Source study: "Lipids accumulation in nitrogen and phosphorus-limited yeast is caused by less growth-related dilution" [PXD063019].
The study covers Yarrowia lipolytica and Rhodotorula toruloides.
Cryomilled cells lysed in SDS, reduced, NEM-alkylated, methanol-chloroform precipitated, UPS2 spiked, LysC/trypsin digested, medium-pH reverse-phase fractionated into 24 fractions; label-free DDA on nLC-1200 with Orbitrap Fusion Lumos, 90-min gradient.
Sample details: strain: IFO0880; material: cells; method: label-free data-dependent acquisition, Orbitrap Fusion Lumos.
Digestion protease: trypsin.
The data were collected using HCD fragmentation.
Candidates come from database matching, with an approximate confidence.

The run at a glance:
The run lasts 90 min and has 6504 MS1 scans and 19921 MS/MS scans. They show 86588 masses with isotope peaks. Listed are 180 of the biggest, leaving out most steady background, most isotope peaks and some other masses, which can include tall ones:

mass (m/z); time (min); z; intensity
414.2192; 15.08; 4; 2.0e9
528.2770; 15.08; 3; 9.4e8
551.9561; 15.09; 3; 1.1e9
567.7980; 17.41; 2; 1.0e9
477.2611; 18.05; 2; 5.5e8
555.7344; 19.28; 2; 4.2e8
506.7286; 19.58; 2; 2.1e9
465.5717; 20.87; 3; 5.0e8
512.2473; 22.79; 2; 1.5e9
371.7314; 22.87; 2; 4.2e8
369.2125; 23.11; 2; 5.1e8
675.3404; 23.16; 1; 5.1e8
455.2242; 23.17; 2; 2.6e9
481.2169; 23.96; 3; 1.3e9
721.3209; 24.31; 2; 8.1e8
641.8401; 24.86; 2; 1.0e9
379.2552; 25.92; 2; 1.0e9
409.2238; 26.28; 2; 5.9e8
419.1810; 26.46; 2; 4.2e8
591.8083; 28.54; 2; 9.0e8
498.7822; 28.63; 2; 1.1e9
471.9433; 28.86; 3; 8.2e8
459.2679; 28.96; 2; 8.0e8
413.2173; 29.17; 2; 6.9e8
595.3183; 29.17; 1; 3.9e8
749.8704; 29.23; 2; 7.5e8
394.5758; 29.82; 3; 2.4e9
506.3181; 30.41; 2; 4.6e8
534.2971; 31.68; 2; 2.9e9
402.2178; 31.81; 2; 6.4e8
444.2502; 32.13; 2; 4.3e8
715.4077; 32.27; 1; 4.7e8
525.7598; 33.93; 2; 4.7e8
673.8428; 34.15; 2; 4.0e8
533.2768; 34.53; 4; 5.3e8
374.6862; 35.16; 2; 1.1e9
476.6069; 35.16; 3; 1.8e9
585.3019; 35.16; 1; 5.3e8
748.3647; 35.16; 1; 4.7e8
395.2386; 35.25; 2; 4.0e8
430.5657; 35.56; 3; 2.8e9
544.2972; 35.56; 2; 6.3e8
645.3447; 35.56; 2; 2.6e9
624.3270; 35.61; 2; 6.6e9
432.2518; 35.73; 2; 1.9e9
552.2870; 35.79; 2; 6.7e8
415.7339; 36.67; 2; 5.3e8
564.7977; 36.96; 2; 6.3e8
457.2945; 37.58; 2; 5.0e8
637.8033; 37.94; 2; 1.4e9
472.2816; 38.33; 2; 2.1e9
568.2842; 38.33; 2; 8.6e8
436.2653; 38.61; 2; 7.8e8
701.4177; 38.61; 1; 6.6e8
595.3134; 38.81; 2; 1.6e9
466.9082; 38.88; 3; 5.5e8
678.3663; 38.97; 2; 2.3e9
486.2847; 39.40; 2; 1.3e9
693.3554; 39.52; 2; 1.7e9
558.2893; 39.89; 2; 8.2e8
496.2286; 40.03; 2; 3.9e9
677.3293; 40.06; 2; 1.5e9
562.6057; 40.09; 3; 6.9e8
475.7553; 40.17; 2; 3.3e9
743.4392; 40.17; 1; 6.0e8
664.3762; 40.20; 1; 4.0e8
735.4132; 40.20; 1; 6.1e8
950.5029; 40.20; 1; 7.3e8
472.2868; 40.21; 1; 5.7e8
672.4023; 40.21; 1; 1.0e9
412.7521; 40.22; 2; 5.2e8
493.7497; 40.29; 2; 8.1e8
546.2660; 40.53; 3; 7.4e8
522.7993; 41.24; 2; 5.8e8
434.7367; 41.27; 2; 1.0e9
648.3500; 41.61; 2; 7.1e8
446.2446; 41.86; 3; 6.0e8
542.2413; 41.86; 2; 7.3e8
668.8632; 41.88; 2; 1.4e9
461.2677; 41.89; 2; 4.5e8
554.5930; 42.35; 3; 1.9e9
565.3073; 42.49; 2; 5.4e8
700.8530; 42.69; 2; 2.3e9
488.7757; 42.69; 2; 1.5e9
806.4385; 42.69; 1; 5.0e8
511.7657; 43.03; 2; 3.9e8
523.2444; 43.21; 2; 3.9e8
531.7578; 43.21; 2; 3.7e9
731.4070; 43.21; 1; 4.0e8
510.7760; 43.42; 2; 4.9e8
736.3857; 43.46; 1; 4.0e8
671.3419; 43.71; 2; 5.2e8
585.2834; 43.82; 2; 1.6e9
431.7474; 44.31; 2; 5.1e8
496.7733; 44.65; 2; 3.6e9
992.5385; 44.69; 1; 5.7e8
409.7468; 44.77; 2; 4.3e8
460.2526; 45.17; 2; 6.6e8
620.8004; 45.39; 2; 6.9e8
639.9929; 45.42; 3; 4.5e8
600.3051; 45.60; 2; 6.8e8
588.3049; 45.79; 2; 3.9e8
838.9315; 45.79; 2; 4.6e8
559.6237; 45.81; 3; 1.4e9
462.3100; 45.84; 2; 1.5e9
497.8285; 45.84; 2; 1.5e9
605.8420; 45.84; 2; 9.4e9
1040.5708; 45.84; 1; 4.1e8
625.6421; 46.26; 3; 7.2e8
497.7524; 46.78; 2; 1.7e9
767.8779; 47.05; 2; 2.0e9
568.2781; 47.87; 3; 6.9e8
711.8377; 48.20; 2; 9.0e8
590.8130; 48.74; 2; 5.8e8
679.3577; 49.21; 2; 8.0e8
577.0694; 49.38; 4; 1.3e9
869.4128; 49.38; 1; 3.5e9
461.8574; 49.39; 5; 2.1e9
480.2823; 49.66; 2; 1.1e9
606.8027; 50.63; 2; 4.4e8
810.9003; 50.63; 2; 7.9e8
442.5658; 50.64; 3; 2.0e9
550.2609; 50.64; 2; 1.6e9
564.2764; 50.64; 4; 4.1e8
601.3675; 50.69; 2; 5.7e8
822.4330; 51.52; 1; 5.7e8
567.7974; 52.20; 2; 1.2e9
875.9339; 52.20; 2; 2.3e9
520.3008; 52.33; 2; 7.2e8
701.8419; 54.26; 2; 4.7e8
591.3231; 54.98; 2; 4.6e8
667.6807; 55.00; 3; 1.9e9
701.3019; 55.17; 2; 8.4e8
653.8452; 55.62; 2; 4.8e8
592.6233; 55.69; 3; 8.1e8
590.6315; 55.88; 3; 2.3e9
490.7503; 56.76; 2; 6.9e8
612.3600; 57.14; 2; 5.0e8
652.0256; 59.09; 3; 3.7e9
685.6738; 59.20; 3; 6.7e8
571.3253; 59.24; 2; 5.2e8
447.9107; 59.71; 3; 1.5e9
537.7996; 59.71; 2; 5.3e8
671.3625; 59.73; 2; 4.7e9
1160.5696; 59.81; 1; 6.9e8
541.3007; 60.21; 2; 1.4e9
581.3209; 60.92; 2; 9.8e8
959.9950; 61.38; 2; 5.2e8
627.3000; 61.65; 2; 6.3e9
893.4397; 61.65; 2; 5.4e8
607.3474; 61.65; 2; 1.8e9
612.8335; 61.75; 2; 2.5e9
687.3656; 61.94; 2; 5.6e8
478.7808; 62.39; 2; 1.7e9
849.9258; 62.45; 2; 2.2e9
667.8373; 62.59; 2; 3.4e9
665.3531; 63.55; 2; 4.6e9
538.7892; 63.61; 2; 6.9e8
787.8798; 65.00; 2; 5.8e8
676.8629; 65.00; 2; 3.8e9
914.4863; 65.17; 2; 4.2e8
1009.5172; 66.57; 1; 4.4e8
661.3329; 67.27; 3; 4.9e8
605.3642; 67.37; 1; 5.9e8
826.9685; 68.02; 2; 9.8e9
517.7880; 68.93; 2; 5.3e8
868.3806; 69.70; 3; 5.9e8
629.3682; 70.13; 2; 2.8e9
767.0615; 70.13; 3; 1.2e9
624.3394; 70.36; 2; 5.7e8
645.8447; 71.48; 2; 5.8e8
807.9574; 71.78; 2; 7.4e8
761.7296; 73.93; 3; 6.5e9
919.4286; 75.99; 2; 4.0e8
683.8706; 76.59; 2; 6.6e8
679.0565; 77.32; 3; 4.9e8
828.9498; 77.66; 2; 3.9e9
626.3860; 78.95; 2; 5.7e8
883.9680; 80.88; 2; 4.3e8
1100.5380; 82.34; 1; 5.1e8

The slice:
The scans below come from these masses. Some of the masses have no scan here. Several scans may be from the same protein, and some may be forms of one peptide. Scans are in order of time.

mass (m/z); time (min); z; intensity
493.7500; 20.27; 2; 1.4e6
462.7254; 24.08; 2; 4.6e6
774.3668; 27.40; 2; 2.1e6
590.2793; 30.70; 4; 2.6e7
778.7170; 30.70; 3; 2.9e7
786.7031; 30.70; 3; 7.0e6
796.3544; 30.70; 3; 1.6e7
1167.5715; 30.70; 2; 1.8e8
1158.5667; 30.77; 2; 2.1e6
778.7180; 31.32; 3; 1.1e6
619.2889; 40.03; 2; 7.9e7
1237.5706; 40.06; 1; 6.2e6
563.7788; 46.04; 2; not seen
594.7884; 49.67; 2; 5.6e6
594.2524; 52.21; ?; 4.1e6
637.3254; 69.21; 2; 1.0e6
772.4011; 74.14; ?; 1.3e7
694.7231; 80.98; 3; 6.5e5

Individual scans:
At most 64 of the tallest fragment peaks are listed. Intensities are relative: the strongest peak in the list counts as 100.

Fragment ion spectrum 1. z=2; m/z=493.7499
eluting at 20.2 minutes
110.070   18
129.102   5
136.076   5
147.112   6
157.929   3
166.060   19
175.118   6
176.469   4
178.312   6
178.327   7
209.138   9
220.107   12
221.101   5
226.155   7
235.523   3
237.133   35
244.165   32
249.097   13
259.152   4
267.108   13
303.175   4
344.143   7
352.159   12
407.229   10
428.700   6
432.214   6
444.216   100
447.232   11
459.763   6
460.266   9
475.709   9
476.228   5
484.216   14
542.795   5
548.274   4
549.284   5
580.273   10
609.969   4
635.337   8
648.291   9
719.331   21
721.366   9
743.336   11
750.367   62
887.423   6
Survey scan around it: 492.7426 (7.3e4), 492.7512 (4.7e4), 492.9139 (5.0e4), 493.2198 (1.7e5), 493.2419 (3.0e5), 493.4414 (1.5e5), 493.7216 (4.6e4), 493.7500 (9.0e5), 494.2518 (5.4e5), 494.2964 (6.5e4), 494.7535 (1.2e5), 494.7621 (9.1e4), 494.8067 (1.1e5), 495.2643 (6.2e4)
Call: VHDVEYPK
Reliability: 99%
Annotation: H immonium at 110.070, y1-H2O+ at 129.102, Y immonium at 136.076, y1+ at 147.112, a2+ at 209.138, y2-H2O+ at 226.155, b2+ at 237.133, y2+ at 244.165, internal DVE at 344.143, b3+ at 352.159, y3+ at 407.229, y7++ at 444.216, b5+ at 580.273, y5+ at 635.337, b6+ at 743.336, y6+ at 750.367, y7+ at 887.423

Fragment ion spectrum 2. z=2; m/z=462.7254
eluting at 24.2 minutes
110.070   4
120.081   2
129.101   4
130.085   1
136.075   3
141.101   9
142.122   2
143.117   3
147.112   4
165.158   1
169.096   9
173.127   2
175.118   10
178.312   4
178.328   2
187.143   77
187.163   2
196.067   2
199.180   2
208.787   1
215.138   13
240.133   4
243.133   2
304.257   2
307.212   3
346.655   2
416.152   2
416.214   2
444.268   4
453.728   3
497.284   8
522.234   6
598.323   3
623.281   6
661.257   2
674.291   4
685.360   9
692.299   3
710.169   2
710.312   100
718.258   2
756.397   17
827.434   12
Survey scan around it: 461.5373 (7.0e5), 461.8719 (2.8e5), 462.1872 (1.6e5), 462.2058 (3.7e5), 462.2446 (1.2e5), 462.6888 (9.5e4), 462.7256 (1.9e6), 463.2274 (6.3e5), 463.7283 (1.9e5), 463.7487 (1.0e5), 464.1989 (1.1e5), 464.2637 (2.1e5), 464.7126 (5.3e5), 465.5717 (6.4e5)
Call: TISTTMDR
Reliability: 70%
Annotation: y1+ at 175.118, a2+ at 187.143, b2+ at 215.138, y6-H2O++ at 346.655, y4+ at 522.234, y5+ at 623.281, y6-H2O+ at 692.299, y6+ at 710.312

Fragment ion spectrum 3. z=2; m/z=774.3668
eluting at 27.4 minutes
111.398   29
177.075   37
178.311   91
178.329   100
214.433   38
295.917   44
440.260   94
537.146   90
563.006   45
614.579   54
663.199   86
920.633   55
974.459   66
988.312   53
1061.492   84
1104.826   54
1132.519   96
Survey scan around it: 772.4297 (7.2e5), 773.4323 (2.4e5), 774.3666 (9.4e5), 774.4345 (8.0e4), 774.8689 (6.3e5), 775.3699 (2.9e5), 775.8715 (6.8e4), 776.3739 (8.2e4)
Call: SLSGAASSASSSDPAPR
Reliability: 90%
Annotation: y4+ at 440.260, y10+ at 974.459, y11+ at 1061.492, y12+ at 1132.519

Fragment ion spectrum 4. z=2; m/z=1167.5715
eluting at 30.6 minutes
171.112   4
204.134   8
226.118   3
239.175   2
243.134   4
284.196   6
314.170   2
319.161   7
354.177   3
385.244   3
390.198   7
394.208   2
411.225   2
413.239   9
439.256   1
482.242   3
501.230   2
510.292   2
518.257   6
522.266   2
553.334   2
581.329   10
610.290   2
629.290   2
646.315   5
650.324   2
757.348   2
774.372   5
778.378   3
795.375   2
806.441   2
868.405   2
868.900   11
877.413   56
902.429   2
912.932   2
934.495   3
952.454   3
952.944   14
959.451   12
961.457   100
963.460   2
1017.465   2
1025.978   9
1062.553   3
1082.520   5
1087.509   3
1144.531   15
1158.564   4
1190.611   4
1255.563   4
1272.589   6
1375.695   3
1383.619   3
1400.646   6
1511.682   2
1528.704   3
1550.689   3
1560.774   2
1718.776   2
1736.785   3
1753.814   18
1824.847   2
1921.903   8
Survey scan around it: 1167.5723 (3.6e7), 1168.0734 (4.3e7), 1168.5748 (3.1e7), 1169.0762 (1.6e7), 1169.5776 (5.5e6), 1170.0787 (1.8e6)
Call: VALEPAPQQQQGQGQQQQADGK
Reliability: 99%
Annotation: b2+ at 171.112, y2+ at 204.134, internal PQ at 226.118, internal LE at 243.134, b3+ at 284.196, internal ALE at 314.170, y3+ at 319.161, internal PQQ at 354.177, a4+ at 385.244, y4+ at 390.198, internal PAPQ at 394.208, internal ALEP at 411.225, b4+ at 413.239, y5-NH3+ at 501.230, b5+ at 510.292, y5+ at 518.257, internal PAPQQ at 522.266, a6+ at 553.334, b6+ at 581.329, internal PQQQQ at 610.290, y6-NH3+ at 629.290, y6+ at 646.315, internal PAPQQQ at 650.324, y7-NH3+ at 757.348, y7+ at 774.372, b8+ at 806.441, y16-H2O++ at 868.405, y16-NH3++ at 868.900, y16++ at 877.413, y8+ at 902.429, y17++ at 912.932, b9+ at 934.495, y18-H2O++ at 952.454, y18-NH3++ at 952.944, y9+ at 959.451, y18++ at 961.457, y19-NH3++ at 1017.465, y19++ at 1025.978, b10+ at 1062.553, y20++ at 1082.520, y10+ at 1087.509, y11+ at 1144.531, p-H2O++ at 1158.564, b11+ at 1190.611, y12-NH3+ at 1255.563, y12+ at 1272.589, b13+ at 1375.695, y13-NH3+ at 1383.619, y13+ at 1400.646, y14-NH3+ at 1511.682, y14+ at 1528.704, b15+ at 1560.774, y16-NH3+ at 1736.785, y16+ at 1753.814, y17+ at 1824.847, y18+ at 1921.903

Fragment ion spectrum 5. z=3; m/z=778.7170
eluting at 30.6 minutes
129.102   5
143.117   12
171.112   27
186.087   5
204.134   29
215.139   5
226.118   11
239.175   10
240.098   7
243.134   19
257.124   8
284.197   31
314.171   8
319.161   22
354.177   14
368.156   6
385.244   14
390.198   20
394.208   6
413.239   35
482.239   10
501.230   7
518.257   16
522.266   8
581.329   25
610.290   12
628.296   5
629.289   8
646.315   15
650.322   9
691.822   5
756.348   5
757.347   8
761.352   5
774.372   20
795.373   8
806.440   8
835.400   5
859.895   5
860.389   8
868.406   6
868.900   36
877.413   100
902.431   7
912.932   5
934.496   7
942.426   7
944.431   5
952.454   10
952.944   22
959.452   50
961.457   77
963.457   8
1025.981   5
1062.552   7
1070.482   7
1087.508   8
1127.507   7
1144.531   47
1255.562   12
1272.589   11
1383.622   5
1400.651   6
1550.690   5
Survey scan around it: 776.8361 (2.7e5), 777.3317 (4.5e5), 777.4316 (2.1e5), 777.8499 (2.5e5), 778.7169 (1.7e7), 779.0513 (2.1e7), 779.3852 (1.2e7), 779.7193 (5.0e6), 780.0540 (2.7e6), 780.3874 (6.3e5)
The same neutral mass as scan 4, in a different charge state and at about the same time. Recurring here: that scan's y10+, y11+, y12+, y13+, y16++, y17++, y18++ and y19++.
Call: VALEPAPQQQQGQGQQQQADGK
Reliability: 99%
Annotation: y1-H2O+ at 129.102, a2+ at 143.117, b2+ at 171.112, internal QG at 186.087, y2+ at 204.134, internal LE-CO at 215.139, internal PQ at 226.118, internal LE at 243.134, internal QQ at 257.124, b3+ at 284.197, internal ALE at 314.171, y3+ at 319.161, internal PQQ at 354.177, a4+ at 385.244, y4+ at 390.198, internal PAPQ at 394.208, b4+ at 413.239, y5-NH3+ at 501.230, y5+ at 518.257, internal PAPQQ at 522.266, b6+ at 581.329, internal PQQQQ at 610.290, y6-NH3+ at 629.289, y6+ at 646.315, internal PAPQQQ at 650.322, y13-H2O++ at 691.822, y14-NH3++ at 756.348, y7-NH3+ at 757.347, y7+ at 774.372, b8+ at 806.440, y16-H2O++ at 868.406, y16-NH3++ at 868.900, y16++ at 877.413, y8+ at 902.431, y17++ at 912.932, b9+ at 934.496, y9-NH3+ at 942.426, y18-H2O++ at 952.454, y18-NH3++ at 952.944, y9+ at 959.452, y18++ at 961.457, y19++ at 1025.981, b10+ at 1062.552, y10-NH3+ at 1070.482, y10+ at 1087.508, y11-NH3+ at 1127.507, y11+ at 1144.531, y12-NH3+ at 1255.562, y12+ at 1272.589, y13-NH3+ at 1383.622, y13+ at 1400.651

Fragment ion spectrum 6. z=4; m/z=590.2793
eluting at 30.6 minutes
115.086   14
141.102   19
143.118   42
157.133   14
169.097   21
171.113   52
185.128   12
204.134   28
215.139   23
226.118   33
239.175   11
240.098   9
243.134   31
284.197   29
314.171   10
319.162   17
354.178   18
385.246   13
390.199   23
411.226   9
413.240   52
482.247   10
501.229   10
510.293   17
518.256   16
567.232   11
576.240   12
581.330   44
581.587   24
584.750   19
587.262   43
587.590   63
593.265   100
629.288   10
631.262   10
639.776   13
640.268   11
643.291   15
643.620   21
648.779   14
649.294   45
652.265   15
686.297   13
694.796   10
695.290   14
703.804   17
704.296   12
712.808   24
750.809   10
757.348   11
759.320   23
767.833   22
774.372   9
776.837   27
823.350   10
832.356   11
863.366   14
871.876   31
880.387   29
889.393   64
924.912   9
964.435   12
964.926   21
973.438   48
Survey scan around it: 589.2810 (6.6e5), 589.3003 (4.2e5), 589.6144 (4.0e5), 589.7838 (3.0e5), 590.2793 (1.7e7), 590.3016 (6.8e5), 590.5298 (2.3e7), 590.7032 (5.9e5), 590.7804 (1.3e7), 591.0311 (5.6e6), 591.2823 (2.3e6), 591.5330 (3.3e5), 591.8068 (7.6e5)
Call: unidentified

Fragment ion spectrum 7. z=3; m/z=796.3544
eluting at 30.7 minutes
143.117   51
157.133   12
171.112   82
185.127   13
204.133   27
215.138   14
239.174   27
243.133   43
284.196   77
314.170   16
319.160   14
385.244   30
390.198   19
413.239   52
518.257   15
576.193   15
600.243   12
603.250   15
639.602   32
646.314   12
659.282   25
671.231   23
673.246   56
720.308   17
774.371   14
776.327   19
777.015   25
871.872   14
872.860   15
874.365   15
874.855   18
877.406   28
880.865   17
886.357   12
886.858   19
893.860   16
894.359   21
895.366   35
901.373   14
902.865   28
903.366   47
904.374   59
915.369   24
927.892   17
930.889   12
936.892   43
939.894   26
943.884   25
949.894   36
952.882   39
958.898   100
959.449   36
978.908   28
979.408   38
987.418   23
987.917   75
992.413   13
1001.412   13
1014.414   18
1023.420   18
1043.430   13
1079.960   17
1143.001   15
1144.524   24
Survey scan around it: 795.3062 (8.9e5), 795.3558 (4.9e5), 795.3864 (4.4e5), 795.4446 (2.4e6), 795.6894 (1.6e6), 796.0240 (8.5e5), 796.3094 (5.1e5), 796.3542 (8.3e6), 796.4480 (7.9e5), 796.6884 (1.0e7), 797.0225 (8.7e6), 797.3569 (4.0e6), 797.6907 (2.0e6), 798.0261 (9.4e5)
Call: not identified

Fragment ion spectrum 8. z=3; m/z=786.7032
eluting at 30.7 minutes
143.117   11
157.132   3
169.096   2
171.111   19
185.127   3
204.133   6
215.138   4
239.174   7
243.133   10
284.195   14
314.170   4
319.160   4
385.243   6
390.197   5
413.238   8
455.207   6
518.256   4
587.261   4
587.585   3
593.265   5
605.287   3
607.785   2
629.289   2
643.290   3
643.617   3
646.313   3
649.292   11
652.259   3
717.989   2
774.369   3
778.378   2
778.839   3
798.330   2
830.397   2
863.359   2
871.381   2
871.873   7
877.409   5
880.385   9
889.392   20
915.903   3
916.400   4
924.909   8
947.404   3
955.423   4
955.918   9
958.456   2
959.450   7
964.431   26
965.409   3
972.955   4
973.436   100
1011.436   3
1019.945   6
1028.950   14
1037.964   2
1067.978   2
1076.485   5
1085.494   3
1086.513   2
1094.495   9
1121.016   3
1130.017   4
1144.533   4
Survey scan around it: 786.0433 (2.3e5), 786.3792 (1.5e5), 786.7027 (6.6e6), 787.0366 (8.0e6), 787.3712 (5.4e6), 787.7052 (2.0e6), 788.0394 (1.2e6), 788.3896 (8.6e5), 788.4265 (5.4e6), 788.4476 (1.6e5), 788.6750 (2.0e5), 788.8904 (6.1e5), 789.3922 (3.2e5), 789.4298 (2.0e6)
Call: none found

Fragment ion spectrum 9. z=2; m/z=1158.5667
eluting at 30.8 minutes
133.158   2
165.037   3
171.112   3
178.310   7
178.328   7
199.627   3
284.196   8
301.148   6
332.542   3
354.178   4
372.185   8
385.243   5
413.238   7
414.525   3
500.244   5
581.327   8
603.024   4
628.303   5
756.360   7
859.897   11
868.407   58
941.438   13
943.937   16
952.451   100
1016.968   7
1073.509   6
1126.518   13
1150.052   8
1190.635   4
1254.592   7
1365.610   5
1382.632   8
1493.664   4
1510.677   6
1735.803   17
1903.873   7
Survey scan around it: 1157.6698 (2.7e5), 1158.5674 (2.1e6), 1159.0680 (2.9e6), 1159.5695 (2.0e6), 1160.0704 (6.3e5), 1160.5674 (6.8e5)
Against scan 4, this peptide measures about 18.01 Da lighter. The peaks in common include scan 4's b2+, b3+, b4+ and b6+. Moved by the same mass: scan 4's y3+ to 301.148, y4+ to 372.185, y5+ to 500.244, y6+ to 628.303, y7+ to 756.360.
Call: VALEPAPQQQQGQGQQQQAD(-18.01)GK
Reliability: 85%
Annotation: b2+ at 171.112, b3+ at 284.196, y3+ at 301.148, y4-H2O+ at 354.178, y4+ at 372.185, a4+ at 385.243, b4+ at 413.238, y5+ at 500.244, b6+ at 581.327, y6+ at 628.303, y7+ at 756.360, y16-NH3++ at 859.897, y16++ at 868.407, y9+ at 941.438, y18-NH3++ at 943.937, y18++ at 952.451, y19++ at 1016.968, y20++ at 1073.509, y11+ at 1126.518, p-NH3++ at 1150.052, y13-NH3+ at 1365.610, y13+ at 1382.632, y14-NH3+ at 1493.664, y16+ at 1735.803

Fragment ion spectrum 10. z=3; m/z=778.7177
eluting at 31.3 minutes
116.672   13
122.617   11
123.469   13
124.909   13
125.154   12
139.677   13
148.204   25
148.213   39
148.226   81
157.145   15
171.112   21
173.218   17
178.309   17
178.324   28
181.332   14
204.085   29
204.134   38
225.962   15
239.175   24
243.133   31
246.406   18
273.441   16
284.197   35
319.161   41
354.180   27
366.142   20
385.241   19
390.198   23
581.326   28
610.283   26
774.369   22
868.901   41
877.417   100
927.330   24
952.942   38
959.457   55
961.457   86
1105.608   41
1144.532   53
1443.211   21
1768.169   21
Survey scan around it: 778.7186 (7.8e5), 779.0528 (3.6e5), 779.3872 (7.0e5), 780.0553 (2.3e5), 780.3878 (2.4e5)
Same precursor as scan 5. Recurring here: that scan's y2+, y3+, y4+, y7+, y9+, y11+, y16++ and y18++.
Call: VALEPAPQQQQGQGQQQQADGK
Reliability: 90%
Annotation: b2+ at 171.112, y2+ at 204.134, internal LE at 243.133, b3+ at 284.197, y3+ at 319.161, y4+ at 390.198, b6+ at 581.326, y7+ at 774.369, y16-NH3++ at 868.901, y16++ at 877.417, y18-NH3++ at 952.942, y9+ at 959.457, y18++ at 961.457, y11+ at 1144.532

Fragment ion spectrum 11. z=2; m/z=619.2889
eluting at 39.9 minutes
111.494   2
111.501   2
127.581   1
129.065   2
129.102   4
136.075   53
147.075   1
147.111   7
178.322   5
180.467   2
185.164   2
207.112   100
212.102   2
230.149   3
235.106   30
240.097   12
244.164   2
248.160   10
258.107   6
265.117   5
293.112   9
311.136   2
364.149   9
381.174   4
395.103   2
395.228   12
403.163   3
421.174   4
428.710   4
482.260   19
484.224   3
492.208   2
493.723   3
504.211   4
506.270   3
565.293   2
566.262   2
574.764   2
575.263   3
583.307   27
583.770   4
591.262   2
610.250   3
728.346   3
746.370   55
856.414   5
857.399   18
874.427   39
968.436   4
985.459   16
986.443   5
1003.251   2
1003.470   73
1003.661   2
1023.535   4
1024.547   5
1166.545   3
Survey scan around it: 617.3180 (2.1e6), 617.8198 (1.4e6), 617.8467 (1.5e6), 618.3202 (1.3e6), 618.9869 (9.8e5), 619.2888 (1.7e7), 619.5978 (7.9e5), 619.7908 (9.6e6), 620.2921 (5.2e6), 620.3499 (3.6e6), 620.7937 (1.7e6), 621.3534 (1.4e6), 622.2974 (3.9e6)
Call: AYEQYTSFTK
Reliability: 99%
Annotation: y1-H2O+ at 129.102, Y immonium at 136.075, y1+ at 147.111, a2+ at 207.112, y2-H2O+ at 230.149, b2+ at 235.106, internal EQ-H2O at 240.097, y2+ at 248.160, internal EQ at 258.107, internal YT at 265.117, internal YE at 293.112, b3+ at 364.149, y3+ at 395.228, internal YEQ-H2O at 403.163, internal YEQ at 421.174, y7-H2O++ at 428.710, y4+ at 482.260, b4+ at 492.208, y8-NH3++ at 493.723, y5-H2O+ at 565.293, y9-H2O++ at 574.764, y9-NH3++ at 575.263, y5+ at 583.307, y9++ at 583.770, y6+ at 746.370, y7-H2O+ at 856.414, y7-NH3+ at 857.399, y7+ at 874.427, y8-H2O+ at 985.459, y8-NH3+ at 986.443, y8+ at 1003.470

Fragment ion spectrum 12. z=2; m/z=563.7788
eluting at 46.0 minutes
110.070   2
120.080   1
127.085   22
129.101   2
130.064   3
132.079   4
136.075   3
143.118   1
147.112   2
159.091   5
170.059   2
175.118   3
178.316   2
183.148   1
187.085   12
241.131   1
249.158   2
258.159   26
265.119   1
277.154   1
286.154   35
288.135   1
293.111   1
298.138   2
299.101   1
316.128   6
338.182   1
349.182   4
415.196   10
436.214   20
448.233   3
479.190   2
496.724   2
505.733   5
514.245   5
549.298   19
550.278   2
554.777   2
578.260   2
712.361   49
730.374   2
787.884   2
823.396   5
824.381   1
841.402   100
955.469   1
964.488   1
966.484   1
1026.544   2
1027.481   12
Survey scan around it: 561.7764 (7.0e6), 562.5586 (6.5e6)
Call: VWEYISSSR
Reliability: 99%
Annotation: Y immonium at 136.075, W immonium at 159.091, y1+ at 175.118, internal YI-CO at 249.158, a2+ at 258.159, internal EY-CO at 265.119, internal YI at 277.154, b2+ at 286.154, internal WE-CO at 288.135, internal EY at 293.111, internal WE at 316.128, y3+ at 349.182, b3+ at 415.196, y4+ at 436.214, internal WEY at 479.190, y8-NH3++ at 505.733, y8++ at 514.245, y5+ at 549.298, p-H2O++ at 554.777, b4+ at 578.260, y6+ at 712.361, y7-H2O+ at 823.396, y7-NH3+ at 824.381, y7+ at 841.402, y8+ at 1027.481

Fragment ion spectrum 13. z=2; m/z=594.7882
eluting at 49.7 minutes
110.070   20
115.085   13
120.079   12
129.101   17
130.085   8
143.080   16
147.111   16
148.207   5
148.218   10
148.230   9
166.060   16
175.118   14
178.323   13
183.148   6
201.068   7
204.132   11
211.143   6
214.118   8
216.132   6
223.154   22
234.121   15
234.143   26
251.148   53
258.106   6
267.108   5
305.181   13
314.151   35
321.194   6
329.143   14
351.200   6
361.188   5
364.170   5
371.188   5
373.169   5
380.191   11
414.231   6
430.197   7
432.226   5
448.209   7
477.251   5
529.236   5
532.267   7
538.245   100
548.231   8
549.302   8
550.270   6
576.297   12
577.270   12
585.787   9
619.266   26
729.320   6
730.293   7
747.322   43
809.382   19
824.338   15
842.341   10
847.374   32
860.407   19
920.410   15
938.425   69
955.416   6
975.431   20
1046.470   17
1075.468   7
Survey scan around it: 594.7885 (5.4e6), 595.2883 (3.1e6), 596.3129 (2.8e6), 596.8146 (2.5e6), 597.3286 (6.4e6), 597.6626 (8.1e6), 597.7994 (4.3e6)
Call: LHEC(+125.05)FSLSK
Reliability: 95%
Annotation: H immonium at 110.070, F immonium at 120.079, y1-H2O+ at 129.101, y1-NH3+ at 130.085, y1+ at 147.111, y2-H2O+ at 216.132, a2+ at 223.154, y2+ at 234.143, b2+ at 251.148, internal HE at 267.108, b3+ at 380.191, y8-H2O++ at 529.236, y8++ at 538.245, p-H2O++ at 585.787, y6+ at 809.382, b6-H2O+ at 824.338, b6+ at 842.341, y7-H2O+ at 920.410, y7+ at 938.425, b7+ at 955.416, y8+ at 1075.468

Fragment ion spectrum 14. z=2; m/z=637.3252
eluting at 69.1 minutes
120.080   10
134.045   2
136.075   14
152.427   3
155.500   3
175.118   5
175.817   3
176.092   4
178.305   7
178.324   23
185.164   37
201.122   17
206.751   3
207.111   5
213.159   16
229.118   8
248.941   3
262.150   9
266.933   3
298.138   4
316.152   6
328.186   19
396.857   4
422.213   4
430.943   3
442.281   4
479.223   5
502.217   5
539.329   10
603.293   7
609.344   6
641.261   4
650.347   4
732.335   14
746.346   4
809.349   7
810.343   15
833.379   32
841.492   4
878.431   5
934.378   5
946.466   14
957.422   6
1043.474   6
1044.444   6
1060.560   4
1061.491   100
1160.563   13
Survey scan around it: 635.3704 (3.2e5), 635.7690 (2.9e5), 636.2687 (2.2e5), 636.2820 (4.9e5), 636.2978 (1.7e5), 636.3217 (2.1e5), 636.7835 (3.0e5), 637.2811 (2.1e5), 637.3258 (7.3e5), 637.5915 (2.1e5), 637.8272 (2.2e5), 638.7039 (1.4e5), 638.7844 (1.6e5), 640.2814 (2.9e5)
Call: IVDLTEC(+125.05)ISR
Reliability: 99%
Annotation: y1+ at 175.118, a2+ at 185.164, internal IS at 201.122, b2+ at 213.159, internal DL at 229.118, y2+ at 262.150, b3+ at 328.186, y4+ at 603.293, y5+ at 732.335, y6+ at 833.379, y7+ at 946.466, y8-H2O+ at 1043.474, y8+ at 1061.491, y9+ at 1160.563

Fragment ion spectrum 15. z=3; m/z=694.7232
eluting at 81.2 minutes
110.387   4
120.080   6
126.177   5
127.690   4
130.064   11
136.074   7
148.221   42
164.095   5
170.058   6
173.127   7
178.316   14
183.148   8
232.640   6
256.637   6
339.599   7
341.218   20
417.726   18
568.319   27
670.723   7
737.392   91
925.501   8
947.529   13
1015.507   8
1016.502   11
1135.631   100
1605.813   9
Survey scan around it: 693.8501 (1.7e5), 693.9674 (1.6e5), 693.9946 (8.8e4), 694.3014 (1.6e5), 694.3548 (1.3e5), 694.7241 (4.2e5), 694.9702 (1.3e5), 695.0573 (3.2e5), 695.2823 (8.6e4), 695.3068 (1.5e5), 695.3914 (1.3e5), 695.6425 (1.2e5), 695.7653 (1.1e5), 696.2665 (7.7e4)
Call: SHLLTANPLPLNLDELPPK
Reliability: 90%
Annotation: y3+ at 341.218, b8++ at 417.726, y10++ at 568.319, b7+ at 737.392, y8+ at 925.501, b9+ at 947.529, y10+ at 1135.631

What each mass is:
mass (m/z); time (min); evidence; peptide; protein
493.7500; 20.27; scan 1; VHDVEYPK; Structural maintenance of chromosomes protein (A0A2T0AAX7)
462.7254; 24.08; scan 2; TISTTMDR (uncertain); Structural maintenance of chromosomes protein (A0A2T0AAX7), if the peptide is right
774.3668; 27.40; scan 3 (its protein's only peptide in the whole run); SLSGAASSASSSDPAPR; BY PROTMAP: gi|342319421|gb|EGU11370.1| Proteophosphoglycan ppg4 [Rhodotorula glutinis ATCC 204091] (A0A0K3CGA2) (rests on one peptide)
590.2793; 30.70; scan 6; no label; -
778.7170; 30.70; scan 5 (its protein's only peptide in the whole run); VALEPAPQQQQGQGQQQQADGK; RHTO0S04e03180g1_1 (A0A061ANW5) (rests on one peptide)
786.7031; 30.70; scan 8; no label; -
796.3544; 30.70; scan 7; no label; -
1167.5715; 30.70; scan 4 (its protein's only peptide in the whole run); VALEPAPQQQQGQGQQQQADGK; RHTO0S04e03180g1_1 (A0A061ANW5) (rests on one peptide)
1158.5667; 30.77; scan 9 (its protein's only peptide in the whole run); VALEPAPQQQQGQGQQQQAD(-18.01)GK; RHTO0S04e03180g1_1 (A0A061ANW5) (rests on one peptide)
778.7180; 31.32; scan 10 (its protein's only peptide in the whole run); VALEPAPQQQQGQGQQQQADGK; RHTO0S04e03180g1_1 (A0A061ANW5) (rests on one peptide)
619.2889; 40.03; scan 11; AYEQYTSFTK; Structural maintenance of chromosomes protein (A0A2T0AAX7)
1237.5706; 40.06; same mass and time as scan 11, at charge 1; AYEQYTSFTK; Structural maintenance of chromosomes protein (A0A2T0AAX7)
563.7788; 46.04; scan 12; VWEYISSSR; Sugar phosphate phosphatase (A0A0K3CTE6)
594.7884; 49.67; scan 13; LHEC(+125.05)FSLSK; Sugar phosphate phosphatase (A0A0K3CTE6)
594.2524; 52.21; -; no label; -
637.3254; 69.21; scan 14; IVDLTEC(+125.05)ISR; Sugar phosphate phosphatase (A0A0K3CTE6)
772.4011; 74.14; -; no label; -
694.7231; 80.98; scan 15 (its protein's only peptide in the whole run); SHLLTANPLPLNLDELPPK; Proteophosphoglycan (A0A2T0AIY4) (rests on one peptide)

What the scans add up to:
- Scans 1 and 11: 2 peptides of Structural maintenance of chromosomes protein (AAT19DRAFT_14182, A0A2T0AAX7). These scans cover residues 622-629 and 1023-1032 of its 1246 residues. Scan 2 may belong here too.
- Scans 12, 13 and 14: 3 peptides of Sugar phosphate phosphatase (FGENESH: predicted gene_13.192, A0A0K3CTE6). These scans cover residues 99-108, 165-173 and 278-286 of its 510 residues.